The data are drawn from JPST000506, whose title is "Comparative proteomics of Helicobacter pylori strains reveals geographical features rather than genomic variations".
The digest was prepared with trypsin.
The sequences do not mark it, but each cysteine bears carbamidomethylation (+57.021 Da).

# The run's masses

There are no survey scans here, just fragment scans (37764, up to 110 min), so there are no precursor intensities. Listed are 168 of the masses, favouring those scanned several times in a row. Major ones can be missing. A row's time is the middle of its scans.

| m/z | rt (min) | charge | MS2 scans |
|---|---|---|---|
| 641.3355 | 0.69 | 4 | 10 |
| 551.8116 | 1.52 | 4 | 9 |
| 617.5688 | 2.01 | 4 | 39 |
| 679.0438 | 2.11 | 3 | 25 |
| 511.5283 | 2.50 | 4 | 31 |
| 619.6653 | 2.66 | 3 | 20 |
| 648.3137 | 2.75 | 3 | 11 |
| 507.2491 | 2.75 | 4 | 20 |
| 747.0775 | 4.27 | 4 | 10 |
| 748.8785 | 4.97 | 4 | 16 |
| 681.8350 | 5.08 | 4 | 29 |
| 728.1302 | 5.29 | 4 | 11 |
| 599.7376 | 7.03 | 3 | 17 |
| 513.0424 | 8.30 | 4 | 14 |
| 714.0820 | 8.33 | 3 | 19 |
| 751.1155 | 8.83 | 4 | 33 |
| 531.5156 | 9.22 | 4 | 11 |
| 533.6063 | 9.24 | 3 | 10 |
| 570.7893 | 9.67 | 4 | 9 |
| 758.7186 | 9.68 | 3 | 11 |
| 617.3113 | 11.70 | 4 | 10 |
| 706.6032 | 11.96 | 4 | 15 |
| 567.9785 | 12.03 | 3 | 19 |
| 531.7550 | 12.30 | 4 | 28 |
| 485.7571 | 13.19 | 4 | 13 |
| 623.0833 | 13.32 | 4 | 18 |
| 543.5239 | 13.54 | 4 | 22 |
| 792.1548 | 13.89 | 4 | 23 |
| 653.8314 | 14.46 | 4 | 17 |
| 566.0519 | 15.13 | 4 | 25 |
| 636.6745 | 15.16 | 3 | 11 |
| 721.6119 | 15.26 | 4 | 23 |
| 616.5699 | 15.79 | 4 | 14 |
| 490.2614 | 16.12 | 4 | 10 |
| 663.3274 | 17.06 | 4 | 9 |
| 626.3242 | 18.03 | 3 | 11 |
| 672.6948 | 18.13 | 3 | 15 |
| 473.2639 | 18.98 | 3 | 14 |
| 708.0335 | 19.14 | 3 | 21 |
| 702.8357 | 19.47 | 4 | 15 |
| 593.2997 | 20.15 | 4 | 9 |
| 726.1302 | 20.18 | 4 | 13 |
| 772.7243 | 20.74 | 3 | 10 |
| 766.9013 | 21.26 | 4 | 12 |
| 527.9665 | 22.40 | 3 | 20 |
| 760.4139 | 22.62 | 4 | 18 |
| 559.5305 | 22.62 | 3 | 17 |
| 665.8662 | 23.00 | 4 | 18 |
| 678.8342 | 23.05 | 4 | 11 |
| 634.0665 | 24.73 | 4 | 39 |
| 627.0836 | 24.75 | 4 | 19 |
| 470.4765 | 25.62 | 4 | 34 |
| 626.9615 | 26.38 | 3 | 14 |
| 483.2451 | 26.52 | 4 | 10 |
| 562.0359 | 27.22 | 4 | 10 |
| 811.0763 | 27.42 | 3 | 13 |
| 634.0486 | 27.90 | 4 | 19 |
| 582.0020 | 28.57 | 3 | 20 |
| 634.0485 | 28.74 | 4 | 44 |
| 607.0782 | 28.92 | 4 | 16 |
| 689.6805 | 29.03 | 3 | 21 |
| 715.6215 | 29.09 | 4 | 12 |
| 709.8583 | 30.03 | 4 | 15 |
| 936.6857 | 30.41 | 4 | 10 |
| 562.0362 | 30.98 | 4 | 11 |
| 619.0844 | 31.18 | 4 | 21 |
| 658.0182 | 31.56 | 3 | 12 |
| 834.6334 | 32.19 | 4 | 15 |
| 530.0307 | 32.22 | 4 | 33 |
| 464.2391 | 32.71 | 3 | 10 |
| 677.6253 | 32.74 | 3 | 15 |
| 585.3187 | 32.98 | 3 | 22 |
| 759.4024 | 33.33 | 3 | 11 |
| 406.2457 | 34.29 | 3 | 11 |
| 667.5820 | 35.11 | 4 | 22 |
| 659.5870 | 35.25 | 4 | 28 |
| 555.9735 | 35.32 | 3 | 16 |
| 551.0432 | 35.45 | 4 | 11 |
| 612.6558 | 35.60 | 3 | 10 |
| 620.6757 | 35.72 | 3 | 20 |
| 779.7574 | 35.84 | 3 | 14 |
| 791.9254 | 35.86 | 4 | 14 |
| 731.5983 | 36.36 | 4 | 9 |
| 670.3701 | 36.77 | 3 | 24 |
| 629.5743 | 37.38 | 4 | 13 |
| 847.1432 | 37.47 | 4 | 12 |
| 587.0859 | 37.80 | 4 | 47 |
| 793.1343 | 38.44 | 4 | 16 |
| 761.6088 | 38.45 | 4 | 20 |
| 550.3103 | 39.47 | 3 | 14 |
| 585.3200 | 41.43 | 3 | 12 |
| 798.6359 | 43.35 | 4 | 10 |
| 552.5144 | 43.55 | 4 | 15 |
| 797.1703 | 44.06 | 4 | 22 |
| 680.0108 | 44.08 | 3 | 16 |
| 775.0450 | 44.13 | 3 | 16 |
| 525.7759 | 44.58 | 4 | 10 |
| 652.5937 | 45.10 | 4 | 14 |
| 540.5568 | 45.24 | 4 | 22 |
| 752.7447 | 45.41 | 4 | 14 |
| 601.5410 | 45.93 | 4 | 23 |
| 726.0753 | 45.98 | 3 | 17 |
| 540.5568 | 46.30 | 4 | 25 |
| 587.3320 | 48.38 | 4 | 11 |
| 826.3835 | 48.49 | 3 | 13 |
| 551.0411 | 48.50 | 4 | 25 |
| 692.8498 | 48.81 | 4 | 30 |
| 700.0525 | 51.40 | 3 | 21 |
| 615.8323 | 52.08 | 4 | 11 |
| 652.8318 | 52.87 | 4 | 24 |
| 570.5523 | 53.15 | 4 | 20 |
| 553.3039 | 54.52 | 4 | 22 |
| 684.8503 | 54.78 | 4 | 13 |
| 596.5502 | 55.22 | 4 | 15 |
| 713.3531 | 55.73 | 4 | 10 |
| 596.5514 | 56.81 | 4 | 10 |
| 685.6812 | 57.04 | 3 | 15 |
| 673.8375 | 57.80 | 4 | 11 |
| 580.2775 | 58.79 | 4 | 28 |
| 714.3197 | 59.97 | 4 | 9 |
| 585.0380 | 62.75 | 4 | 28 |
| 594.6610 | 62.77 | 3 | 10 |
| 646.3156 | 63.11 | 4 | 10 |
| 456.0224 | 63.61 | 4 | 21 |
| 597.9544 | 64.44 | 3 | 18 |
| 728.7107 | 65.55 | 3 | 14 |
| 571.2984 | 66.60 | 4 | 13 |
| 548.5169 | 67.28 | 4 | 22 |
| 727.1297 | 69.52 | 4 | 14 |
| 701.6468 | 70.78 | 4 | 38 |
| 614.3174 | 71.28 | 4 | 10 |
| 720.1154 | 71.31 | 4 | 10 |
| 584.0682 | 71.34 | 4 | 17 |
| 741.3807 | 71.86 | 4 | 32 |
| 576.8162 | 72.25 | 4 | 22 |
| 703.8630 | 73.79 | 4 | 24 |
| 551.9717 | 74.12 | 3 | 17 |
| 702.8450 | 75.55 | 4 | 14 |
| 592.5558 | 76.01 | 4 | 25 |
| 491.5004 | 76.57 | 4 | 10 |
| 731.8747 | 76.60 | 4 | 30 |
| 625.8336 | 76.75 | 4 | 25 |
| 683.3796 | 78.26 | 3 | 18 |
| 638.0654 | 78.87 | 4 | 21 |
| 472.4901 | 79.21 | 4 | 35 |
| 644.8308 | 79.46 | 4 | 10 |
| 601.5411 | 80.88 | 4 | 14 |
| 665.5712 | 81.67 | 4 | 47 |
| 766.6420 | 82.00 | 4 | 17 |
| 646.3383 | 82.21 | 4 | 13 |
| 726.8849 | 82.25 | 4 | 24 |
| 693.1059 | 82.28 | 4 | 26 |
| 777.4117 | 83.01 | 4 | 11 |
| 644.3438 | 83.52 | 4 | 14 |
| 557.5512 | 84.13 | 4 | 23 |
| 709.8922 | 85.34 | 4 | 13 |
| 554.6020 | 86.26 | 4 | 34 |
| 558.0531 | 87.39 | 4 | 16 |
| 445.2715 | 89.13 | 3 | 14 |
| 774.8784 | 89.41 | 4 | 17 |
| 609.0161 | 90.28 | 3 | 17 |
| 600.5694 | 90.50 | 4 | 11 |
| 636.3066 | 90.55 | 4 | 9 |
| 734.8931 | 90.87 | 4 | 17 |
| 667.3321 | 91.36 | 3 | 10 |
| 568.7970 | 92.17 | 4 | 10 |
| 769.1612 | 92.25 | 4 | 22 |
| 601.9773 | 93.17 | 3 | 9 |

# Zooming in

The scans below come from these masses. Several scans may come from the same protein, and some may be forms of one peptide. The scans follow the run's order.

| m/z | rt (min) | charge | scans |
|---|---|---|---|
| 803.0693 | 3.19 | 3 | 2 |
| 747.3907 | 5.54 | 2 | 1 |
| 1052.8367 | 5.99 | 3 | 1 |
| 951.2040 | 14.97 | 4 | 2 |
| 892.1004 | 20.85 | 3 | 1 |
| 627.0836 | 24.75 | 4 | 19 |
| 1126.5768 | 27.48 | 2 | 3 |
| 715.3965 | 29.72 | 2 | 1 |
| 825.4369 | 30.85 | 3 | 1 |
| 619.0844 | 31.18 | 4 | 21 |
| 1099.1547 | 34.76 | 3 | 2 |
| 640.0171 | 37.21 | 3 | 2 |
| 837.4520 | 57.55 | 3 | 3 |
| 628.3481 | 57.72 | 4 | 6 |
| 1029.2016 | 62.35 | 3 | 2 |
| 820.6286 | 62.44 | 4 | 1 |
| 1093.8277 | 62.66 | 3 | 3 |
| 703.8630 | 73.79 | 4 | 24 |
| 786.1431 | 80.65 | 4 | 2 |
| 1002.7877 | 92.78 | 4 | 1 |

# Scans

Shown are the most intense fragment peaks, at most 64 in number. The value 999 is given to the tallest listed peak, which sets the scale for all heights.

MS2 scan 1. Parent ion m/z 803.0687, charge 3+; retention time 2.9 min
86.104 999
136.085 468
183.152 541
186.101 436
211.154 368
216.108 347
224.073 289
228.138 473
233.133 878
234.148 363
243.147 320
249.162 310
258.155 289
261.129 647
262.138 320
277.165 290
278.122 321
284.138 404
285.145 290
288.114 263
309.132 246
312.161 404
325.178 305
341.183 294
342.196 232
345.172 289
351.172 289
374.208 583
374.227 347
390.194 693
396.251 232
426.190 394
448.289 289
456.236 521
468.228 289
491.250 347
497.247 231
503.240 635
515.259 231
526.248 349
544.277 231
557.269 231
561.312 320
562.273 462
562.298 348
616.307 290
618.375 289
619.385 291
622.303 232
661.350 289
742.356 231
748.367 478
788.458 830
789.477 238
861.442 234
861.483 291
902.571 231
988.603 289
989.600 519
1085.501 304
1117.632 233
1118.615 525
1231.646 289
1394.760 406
Plausible peptides: {"NAASLSADGALNLYNALSVATNEK": 0.90}
Source protein: a variant or close relative of Probable L-asparaginase (ECC12_03450, A0A438PV41)
What each peak is:
ion	m/z
y3	390.194
y4	491.250
y10-NH3(2+)	515.259
b6	544.277
y5	562.273
y6	661.350
y8	861.483
b12	1085.501

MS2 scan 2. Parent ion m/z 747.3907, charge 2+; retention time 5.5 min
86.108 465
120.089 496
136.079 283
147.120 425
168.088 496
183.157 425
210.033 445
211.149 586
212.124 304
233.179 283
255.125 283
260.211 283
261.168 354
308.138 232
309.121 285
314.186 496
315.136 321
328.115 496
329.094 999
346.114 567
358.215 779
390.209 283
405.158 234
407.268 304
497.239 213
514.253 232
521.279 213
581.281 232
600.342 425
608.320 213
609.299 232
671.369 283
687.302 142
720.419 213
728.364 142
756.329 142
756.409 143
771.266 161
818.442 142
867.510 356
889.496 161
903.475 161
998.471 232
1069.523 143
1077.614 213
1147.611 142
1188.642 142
Plausible peptides: {"QGCAPLFLEAFIK": 0.90}
Source protein: SAM-dependent methyltransferase (NCTC13094_01126, A0A377RVJ2)
What each peak is:
ion	m/z
b3-NH3	329.094
b3	346.114
y3	407.268
PLFLEA internal	671.369
y6	720.419
b7-H2O	756.329
y7	867.510
b9-H2O	998.471
b10-H2O	1069.523
y9	1077.614

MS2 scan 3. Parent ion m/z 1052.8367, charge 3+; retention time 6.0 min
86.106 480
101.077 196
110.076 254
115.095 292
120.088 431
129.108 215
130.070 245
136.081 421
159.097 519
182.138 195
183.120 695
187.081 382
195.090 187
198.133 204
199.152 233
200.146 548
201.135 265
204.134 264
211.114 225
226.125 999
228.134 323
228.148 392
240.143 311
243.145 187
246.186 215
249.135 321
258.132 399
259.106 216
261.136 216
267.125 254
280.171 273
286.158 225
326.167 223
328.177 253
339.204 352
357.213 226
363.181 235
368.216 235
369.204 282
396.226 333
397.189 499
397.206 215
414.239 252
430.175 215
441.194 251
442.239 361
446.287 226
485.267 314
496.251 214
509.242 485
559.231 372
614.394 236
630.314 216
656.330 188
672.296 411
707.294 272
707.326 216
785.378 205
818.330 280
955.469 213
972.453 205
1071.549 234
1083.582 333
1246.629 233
Plausible peptides: {"QVWAYPQIGEM[Oxidation]DSYLLYHEELESLVK": 0.60}
Source protein: Saccharopine dehydrogenase family protein (HG562_07480, A0AAE7PD45), if the peptide is right
What each peak is:
ion	m/z
b2	228.134
y2	246.186
b3-NH3	397.189
b5-H2O	630.314
y9	1083.582
y10	1246.629

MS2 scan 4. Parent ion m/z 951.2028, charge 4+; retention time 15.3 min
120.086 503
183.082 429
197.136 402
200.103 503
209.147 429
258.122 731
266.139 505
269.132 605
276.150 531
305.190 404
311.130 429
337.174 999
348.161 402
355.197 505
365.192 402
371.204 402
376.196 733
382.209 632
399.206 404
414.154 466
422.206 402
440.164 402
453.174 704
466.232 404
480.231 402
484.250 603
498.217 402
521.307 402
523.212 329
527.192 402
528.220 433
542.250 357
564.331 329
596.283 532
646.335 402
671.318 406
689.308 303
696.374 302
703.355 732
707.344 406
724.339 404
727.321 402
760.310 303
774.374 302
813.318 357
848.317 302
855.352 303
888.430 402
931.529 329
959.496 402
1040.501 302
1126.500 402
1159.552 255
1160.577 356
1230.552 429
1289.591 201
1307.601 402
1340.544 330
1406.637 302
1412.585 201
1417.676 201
Plausible peptides: none found

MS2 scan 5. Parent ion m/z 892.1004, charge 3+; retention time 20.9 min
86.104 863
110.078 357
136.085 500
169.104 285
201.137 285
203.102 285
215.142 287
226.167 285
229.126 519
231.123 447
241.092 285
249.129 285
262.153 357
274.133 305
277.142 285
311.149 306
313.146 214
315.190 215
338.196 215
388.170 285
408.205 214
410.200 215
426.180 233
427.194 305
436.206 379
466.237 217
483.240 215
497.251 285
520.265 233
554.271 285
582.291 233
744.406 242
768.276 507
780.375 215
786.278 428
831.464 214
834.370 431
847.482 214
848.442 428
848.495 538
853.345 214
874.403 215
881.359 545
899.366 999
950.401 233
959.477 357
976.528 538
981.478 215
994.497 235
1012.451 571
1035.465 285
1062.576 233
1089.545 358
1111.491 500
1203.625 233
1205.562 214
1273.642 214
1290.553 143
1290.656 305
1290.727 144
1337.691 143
Plausible peptides: {"ETSTHDDILVCLSNLQEFNVALR": 0.90}
Source protein: Magnesium transport protein CorA (corA, A0A024C114)
What each peak is:
ion	m/z
a2	203.102
b7-H2O	768.276
b7	786.278
y7	848.442
b8-H2O	881.359
b8	899.366
y8-NH3	959.477
y8	976.528
b9	1012.451
b10	1111.491
y10	1203.625
y11-NH3	1273.642
y11	1290.656

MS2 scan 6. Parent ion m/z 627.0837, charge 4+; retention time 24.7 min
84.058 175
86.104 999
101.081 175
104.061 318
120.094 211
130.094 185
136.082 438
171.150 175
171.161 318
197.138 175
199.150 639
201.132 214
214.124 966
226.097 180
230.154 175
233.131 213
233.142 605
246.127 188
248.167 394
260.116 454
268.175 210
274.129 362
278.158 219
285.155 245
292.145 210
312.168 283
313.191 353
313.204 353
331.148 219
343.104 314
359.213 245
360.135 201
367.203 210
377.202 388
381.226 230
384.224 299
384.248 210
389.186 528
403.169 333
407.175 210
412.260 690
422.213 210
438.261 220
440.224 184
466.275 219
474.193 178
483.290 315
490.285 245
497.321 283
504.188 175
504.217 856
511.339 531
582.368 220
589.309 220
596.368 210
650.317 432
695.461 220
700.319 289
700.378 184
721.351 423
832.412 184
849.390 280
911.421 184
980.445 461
Plausible peptides: {"VVVNVALPYQDLTIMQACLETK": 0.90}
Source protein: a variant or close relative of Saccharopine dehydrogenase family protein (HG562_07480, A0AAE7PD45)
What each peak is:
ion	m/z
a2	171.150
y2-H2O	230.154
y3	377.202
b4	412.260
y4	490.285
b6	582.368
y5	650.317
y6	721.351
y8	980.445

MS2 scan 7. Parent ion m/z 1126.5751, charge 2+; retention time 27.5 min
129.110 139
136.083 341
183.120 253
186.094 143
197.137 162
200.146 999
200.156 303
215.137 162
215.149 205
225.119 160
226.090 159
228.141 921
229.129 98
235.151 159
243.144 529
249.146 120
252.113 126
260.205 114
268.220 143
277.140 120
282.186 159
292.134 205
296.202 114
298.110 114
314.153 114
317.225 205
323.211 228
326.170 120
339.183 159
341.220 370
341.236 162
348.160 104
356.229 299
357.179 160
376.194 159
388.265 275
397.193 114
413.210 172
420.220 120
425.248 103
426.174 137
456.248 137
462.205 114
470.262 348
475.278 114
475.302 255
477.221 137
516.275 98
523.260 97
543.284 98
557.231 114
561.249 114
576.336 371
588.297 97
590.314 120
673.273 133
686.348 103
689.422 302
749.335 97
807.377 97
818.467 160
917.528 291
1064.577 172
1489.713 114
Plausible peptides: {"NILELYQNAEFVEITSAGLK": 0.90}
Source protein: Inosine-5'-monophosphate dehydrogenase (guaB, P56088)
What each peak is:
ion	m/z
b3-H2O	323.211
b3	341.220
b4	470.262
y6	576.336
y7	689.422
y8	818.467
y9	917.528

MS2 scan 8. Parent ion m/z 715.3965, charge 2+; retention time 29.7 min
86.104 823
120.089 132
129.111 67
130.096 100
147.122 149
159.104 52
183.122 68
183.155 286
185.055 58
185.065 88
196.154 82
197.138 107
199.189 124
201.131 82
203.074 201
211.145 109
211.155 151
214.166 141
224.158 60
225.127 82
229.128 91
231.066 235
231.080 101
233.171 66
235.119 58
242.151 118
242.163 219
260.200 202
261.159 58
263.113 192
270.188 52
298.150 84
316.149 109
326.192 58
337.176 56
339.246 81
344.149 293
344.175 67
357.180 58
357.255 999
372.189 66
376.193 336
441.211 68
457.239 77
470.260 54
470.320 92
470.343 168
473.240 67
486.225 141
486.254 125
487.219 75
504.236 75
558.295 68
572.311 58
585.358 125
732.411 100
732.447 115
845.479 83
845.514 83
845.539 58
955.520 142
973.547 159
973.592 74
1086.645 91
Plausible peptides: {"DDIIQIFDLPLK": 0.99}
Source protein: DnaJ domain-containing protein (HGK51_02150, A0ABD7CBY8)
What each peak is:
ion	m/z
b2	231.066
y2	260.200
a3	316.149
b3	344.149
y3	357.255
IFD internal	376.193
b4	457.239
y4	470.343
y5	585.358
y6	732.447
y7	845.514
y8	973.592
y9	1086.645

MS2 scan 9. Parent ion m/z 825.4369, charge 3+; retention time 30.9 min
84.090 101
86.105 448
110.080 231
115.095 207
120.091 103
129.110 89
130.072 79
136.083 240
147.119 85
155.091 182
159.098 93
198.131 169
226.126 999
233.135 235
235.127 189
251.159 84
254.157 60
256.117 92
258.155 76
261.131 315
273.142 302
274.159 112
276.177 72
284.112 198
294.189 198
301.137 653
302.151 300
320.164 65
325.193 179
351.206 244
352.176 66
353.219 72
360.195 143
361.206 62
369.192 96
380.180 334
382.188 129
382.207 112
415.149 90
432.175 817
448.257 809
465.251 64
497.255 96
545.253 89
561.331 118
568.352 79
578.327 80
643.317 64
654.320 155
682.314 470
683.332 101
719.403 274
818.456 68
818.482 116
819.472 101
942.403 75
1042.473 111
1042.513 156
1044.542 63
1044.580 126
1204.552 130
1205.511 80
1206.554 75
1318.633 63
Plausible peptides: {"NWMIHPYVYLIPEVGTLPGFK": 0.99}
Source protein: Outer membrane beta-barrel protein HofC (hofC, A0A0T6M6C4) (or a close relative)
What each peak is:
ion	m/z
PGF internal	302.151
y3	351.206
PYV internal	360.195
b3-NH3	415.149
b3	432.175
y4	448.257
y9-H2O(2+)	465.251
HPYV internal	497.255
b4	545.253
y5	561.331
a5	654.320
b5	682.314
y7	719.403
y8	818.482
y10	1044.580
b9	1204.552

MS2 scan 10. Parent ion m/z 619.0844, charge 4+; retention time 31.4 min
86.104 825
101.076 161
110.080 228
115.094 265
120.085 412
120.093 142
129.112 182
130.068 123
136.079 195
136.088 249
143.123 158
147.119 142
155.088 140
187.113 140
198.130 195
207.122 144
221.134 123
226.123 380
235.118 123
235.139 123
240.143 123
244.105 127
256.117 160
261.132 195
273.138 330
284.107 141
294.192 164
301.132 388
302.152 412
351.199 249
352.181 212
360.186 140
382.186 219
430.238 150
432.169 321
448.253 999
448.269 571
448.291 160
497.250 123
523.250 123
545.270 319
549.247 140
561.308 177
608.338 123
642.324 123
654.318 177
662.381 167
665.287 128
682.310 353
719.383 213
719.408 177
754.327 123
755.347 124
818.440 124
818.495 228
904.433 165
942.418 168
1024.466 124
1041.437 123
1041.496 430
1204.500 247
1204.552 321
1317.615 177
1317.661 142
Plausible peptides: {"NWMIHPYVYLIPQVGTLPGFK": 0.99}
Source protein: Outer membrane beta-barrel protein HofC (hofC, A0A0T6M6C4)
What each peak is:
ion	m/z
a2	273.138
b2-NH3	284.107
b2	301.132
y3	351.199
MIH internal	382.186
b3	432.169
y4	448.253
HPYV internal	497.250
PYVY internal	523.250
a5	654.318
y6	662.381
b5-NH3	665.287
b5	682.310
y7	719.408
b7	942.418
b8-NH3	1024.466
b8	1041.496
b9	1204.552
b10	1317.661

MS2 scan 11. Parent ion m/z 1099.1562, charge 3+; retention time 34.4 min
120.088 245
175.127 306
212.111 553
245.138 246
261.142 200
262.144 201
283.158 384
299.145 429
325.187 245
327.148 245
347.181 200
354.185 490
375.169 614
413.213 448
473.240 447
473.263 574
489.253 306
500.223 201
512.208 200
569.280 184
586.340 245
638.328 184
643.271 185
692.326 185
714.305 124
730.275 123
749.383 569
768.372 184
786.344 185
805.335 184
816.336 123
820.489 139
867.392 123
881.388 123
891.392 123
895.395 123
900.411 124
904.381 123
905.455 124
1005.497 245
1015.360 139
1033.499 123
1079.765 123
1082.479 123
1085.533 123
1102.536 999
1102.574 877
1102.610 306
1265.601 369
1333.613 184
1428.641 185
Plausible peptides: {"GLGWEYM[Oxidation]GEWNGLFPNYYPANAYLPGGSR": 0.30, "GIGWEYM[Oxidation]GEWNGLFPNYYPANAYLPGGSR": 0.30}
Source protein: Outer membrane beta-barrel protein HofC (hofC, A0A0T6M6C4), if the peptide is right
What each peak is, taking the likeliest candidate:
ion	m/z
y2	262.144
y5	473.240
y7	749.383
y10	1005.497
y12	1265.601

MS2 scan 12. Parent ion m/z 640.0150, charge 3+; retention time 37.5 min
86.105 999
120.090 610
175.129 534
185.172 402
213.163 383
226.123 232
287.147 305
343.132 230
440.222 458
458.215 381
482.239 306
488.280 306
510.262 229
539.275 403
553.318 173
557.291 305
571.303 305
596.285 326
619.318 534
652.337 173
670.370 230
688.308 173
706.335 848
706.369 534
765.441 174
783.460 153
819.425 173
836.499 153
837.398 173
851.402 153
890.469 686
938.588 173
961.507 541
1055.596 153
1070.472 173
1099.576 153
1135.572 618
Plausible peptides: {"IVSAGELISSAALSMALER": 0.99}
Source protein: a variant or close relative of Aspartokinase (lysC, O25827)
What each peak is:
ion	m/z
y4	488.280
b6-H2O	539.275
b6	557.291
y5	619.318
b7	670.370
b8-H2O	765.441
b8	783.460
y7	819.425
y8	890.469
y9	961.507
y11	1135.572

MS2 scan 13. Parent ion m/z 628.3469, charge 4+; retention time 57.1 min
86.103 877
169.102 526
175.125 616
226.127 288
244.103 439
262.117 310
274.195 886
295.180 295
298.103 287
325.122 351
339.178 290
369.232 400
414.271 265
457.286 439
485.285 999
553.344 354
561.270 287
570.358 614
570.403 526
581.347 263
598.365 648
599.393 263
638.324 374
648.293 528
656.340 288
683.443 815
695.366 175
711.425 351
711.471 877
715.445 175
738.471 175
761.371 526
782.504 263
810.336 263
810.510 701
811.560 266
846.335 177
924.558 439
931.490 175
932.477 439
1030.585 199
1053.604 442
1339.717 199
Plausible peptides: {"RLGSAILVNEANELVGILSDGDVR": 0.90}
Source protein: KpsF/GutQ family sugar-phosphate isomerase (HK440_07725, A0AAE7DVZ1)
What each peak is:
ion	m/z
a5	457.286
b5	485.285
y5	561.270
b6-NH3	581.347
b6	598.365
y6	648.293
y7	761.371
b8	810.510
b9	924.558
y9	931.490
b10	1053.604

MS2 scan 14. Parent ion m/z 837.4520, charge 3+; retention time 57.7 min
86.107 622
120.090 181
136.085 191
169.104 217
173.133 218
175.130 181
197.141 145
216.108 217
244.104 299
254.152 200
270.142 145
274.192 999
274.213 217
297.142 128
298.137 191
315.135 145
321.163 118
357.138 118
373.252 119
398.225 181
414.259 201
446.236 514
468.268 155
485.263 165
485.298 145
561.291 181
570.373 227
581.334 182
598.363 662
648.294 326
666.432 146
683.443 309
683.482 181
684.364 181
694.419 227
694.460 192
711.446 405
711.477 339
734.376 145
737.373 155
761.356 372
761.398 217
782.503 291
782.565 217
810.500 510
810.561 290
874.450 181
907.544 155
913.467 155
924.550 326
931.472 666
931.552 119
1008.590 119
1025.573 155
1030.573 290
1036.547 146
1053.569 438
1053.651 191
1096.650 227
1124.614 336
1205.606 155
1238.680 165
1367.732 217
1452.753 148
The same neutral mass as scan 13, at another charge. Recurring here: that scan's b6, b9, y6 and y9.
Plausible peptides: {"RLGSAILVNEANELVGILSDGDVR": 0.90}
Source protein: KpsF/GutQ family sugar-phosphate isomerase (HK440_07725, A0AAE7DVZ1)
What each peak is:
ion	m/z
y2	274.192
y4	446.236
a6	570.373
b6-NH3	581.334
b6	598.363
y6	648.294
b13(2+)	684.364
b7-NH3	694.419
b7	711.446
y8	874.450
b9-NH3	907.544
y9-H2O	913.467
b9	924.550
y9	931.472
y10	1030.573
b12	1238.680
b13	1367.732

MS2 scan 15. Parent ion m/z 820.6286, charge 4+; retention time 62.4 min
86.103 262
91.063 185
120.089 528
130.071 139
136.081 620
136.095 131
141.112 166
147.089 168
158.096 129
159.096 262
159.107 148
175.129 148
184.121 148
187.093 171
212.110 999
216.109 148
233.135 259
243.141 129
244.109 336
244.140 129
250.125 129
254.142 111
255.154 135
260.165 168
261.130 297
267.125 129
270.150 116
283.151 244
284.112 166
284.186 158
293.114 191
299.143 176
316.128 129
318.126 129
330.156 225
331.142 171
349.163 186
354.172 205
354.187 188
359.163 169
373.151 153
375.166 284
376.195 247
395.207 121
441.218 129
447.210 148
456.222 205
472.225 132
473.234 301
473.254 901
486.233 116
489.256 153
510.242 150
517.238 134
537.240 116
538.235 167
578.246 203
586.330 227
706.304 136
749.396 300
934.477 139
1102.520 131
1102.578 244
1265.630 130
Plausible peptides: {"GLGWEYMGEWNGLFPNYYPANAYLPGGSR": 0.45, "GIGWEYMGEWNGLFPNYYPANAYLPGGSR": 0.45}
Source protein: Outer membrane beta-barrel protein HofC (hofC, A0A0T6M6C4)
What each peak is, taking the likeliest candidate:
ion	m/z
y2-H2O	244.140
y4	376.195
y5-NH3	456.222
y6	586.330
y7	749.396
y9	934.477
y12	1265.630

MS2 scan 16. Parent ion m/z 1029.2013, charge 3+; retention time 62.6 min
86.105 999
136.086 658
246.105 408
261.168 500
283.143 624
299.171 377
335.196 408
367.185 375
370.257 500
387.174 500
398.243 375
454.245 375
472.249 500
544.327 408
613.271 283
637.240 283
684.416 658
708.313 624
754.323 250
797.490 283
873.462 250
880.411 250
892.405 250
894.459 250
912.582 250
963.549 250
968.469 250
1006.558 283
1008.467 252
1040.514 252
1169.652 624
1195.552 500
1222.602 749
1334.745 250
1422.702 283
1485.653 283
Plausible peptides: {"IQGVVITHGTDTLEESAYFLNLVLHSTK": 0.90}
Source protein: Probable L-asparaginase (ECC12_03450, A0A438PV41)
What each peak is:
ion	m/z
b3	299.171
y3	335.196
b4	398.243
y4-H2O	454.245
y4	472.249
y6	684.416
y7	797.490
b10	1006.558
y18(2+)	1040.514
y11	1334.745

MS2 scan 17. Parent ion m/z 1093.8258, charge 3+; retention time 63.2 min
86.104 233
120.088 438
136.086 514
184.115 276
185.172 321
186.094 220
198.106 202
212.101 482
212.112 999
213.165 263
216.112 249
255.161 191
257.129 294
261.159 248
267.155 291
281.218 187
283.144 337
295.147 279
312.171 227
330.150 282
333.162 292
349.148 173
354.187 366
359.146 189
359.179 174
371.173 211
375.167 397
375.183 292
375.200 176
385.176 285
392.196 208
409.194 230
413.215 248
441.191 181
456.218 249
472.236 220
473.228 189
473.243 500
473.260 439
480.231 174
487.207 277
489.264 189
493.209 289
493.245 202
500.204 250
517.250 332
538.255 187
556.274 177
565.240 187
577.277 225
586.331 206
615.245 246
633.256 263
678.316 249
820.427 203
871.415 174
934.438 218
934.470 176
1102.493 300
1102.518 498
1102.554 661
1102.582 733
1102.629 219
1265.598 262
Plausible peptides: {"GLGWEYMGEWNGLFPNYYPANAYLPGGSR": 0.30, "GIGWEYMGEWNGLFPNYYPANAYLPGGSR": 0.30}
Source protein: Outer membrane beta-barrel protein HofC (hofC, A0A0T6M6C4), if the peptide is right
What each peak is, taking the likeliest candidate:
ion	m/z
y7(2+)	375.200
y5-NH3	456.218
y5	473.243
y6	586.331
y8	820.427
y9	934.470
y11	1102.554

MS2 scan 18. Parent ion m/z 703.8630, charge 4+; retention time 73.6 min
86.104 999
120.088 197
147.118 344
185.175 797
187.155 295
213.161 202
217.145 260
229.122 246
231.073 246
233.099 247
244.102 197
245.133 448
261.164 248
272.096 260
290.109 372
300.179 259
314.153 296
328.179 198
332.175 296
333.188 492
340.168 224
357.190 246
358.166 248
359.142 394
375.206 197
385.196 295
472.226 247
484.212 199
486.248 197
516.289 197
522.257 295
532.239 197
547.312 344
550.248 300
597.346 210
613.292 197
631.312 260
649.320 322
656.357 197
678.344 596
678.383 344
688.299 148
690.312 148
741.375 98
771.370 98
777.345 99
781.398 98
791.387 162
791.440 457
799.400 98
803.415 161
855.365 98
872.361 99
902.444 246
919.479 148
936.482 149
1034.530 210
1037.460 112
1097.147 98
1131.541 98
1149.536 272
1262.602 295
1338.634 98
Plausible peptides: {"LVSSDFISSPFSAIVIDDQIMTIGEK": 0.55, "LVSSDFISSPFSAVIIDDQIMTIGEK": 0.30}
Source protein: Type I glyceraldehyde-3-phosphate dehydrogenase (BIZ48_04405, A0A1Q9J984), if the peptide is right
What each peak is, taking the likeliest candidate:
ion	m/z
b2	213.161
y5	547.312
b6-H2O	631.312
b6	649.320
y6	678.344
y7	791.440
y8	919.479
b9	936.482
y9	1034.530
y10-H2O	1131.541
y10	1149.536
b13	1338.634

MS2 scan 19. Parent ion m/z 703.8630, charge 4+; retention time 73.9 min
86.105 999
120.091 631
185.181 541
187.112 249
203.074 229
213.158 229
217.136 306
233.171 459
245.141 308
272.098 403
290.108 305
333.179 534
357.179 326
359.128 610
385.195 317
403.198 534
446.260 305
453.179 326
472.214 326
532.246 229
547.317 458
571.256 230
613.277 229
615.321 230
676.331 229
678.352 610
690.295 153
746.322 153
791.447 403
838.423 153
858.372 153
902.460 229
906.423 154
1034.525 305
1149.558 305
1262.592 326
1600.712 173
Plausible peptides: {"LVSSDFISSPFSAIVIDDQIMTIGEK": 0.60, "LVSSDFISSPFSAVIIDDQIMTIGEK": 0.30}
Source protein: Type I glyceraldehyde-3-phosphate dehydrogenase (BIZ48_04405, A0A1Q9J984), if the peptide is right
What each peak is, taking the likeliest candidate:
ion	m/z
b2	213.158
y3	333.179
DQI internal	357.179
PFSA internal	403.198
y4	446.260
y5	547.317
y6	678.352
y7	791.447
y8-NH3	902.460
y9	1034.525
y10	1149.558

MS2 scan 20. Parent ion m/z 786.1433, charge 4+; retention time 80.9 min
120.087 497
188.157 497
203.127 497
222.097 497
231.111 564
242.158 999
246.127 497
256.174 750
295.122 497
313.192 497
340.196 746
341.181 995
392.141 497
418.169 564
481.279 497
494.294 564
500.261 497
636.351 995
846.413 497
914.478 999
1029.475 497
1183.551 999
Plausible peptides: {"ALALGASSVMIGSLLAGTEESPGDFMIYQGR": 0.60}
Source protein: Inosine-5'-monophosphate dehydrogenase (guaB, P56088), if the peptide is right
What each peak is:
ion	m/z
y5	636.351
y8	1029.475
y10	1183.551

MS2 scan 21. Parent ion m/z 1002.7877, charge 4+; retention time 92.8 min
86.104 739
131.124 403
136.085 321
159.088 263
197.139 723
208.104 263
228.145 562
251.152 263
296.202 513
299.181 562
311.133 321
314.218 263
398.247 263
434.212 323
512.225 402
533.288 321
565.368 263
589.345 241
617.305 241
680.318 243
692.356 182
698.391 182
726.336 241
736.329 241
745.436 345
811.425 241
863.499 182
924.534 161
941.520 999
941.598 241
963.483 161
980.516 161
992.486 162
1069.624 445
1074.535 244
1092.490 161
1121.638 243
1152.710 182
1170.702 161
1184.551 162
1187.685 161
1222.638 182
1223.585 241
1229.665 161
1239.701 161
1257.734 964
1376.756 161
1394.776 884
Compared with scan 16, this peptide measures about 922.54 Da heavier. Recurring here: that scan's b4. Shifted by that mass: scan 16's y3 to 1257.734 (y12 here), y4 to 1394.776 (y13 here).
Plausible peptides: {"IQGVVITHGTDTLEESAYFLNLVLHSTKPVVLVGAMR": 0.90}
Source protein: Probable L-asparaginase (ECC12_03450, A0A438PV41)
What each peak is:
ion	m/z
b4	398.247
y4	434.212
y5	533.288
PVVLVG internal	565.368
y7	745.436
y9-NH3	924.534
b27(3+)	980.516
y11-H2O	1152.710
y11	1170.702
b12	1222.638
y12-H2O	1239.701
y12	1257.734
y13-H2O	1376.756
y13	1394.776

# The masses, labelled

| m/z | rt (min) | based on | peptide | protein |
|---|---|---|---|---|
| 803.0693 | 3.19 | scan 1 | NAASLSADGALNLYNALSVATNEK | a variant or close relative of Probable L-asparaginase (A0A438PV41) |
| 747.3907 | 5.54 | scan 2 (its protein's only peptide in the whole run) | QGCAPLFLEAFIK | SAM-dependent methyltransferase (A0A377RVJ2) (rests on one peptide) |
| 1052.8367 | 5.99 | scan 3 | QVWAYPQIGEM[Oxidation]DSYLLYHEELESLVK (uncertain) | Saccharopine dehydrogenase family protein (A0AAE7PD45), if the peptide is right |
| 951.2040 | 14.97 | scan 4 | unlabelled | - |
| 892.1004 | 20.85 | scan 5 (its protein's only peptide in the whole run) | ETSTHDDILVCLSNLQEFNVALR | corA (rests on one peptide) |
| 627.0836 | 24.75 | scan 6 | VVVNVALPYQDLTIMQACLETK | a variant or close relative of Saccharopine dehydrogenase family protein (A0AAE7PD45) |
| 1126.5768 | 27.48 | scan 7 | NILELYQNAEFVEITSAGLK | guaB |
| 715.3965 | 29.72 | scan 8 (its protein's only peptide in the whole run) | DDIIQIFDLPLK | DnaJ domain-containing protein (A0ABD7CBY8) (rests on one peptide) |
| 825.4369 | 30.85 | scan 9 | NWMIHPYVYLIPEVGTLPGFK | hofC (or a close relative) |
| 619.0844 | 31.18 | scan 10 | NWMIHPYVYLIPQVGTLPGFK | hofC |
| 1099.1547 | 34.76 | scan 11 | GLGWEYM[Oxidation]GEWNGLFPNYYPANAYLPGGSR (only a guess) | hofC, if the peptide is right |
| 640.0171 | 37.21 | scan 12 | IVSAGELISSAALSMALER | a variant or close relative of lysC |
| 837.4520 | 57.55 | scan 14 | RLGSAILVNEANELVGILSDGDVR | KpsF/GutQ family sugar-phosphate isomerase (A0AAE7DVZ1) |
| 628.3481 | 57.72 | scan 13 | RLGSAILVNEANELVGILSDGDVR | KpsF/GutQ family sugar-phosphate isomerase (A0AAE7DVZ1) |
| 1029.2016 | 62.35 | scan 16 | IQGVVITHGTDTLEESAYFLNLVLHSTK | Probable L-asparaginase (A0A438PV41) |
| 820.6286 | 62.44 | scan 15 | GLGWEYMGEWNGLFPNYYPANAYLPGGSR (I or L uncertain) | hofC |
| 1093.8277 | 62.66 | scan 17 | GLGWEYMGEWNGLFPNYYPANAYLPGGSR (only a guess) | hofC, if the peptide is right |
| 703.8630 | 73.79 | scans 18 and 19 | LVSSDFISSPFSAIVIDDQIMTIGEK (uncertain) | Type I glyceraldehyde-3-phosphate dehydrogenase (A0A1Q9J984), if the peptide is right |
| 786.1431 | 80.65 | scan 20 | ALALGASSVMIGSLLAGTEESPGDFMIYQGR (uncertain) | guaB, if the peptide is right |
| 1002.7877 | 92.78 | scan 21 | IQGVVITHGTDTLEESAYFLNLVLHSTKPVVLVGAMR | Probable L-asparaginase (A0A438PV41) |

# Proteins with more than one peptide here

- Scans 1, 16 and 21: 3 peptides of Probable L-asparaginase (ECC12_03450, A0A438PV41) or of its close relatives.
- Scans 9, 10 and 15: 3 peptides of Outer membrane beta-barrel protein HofC (hofC, A0A0T6M6C4). These scans cover residues 144-172 and 264-284 of its 528 residues. 1 of the peptides could also come from a close relative. Scans 11 and 17 may belong here too.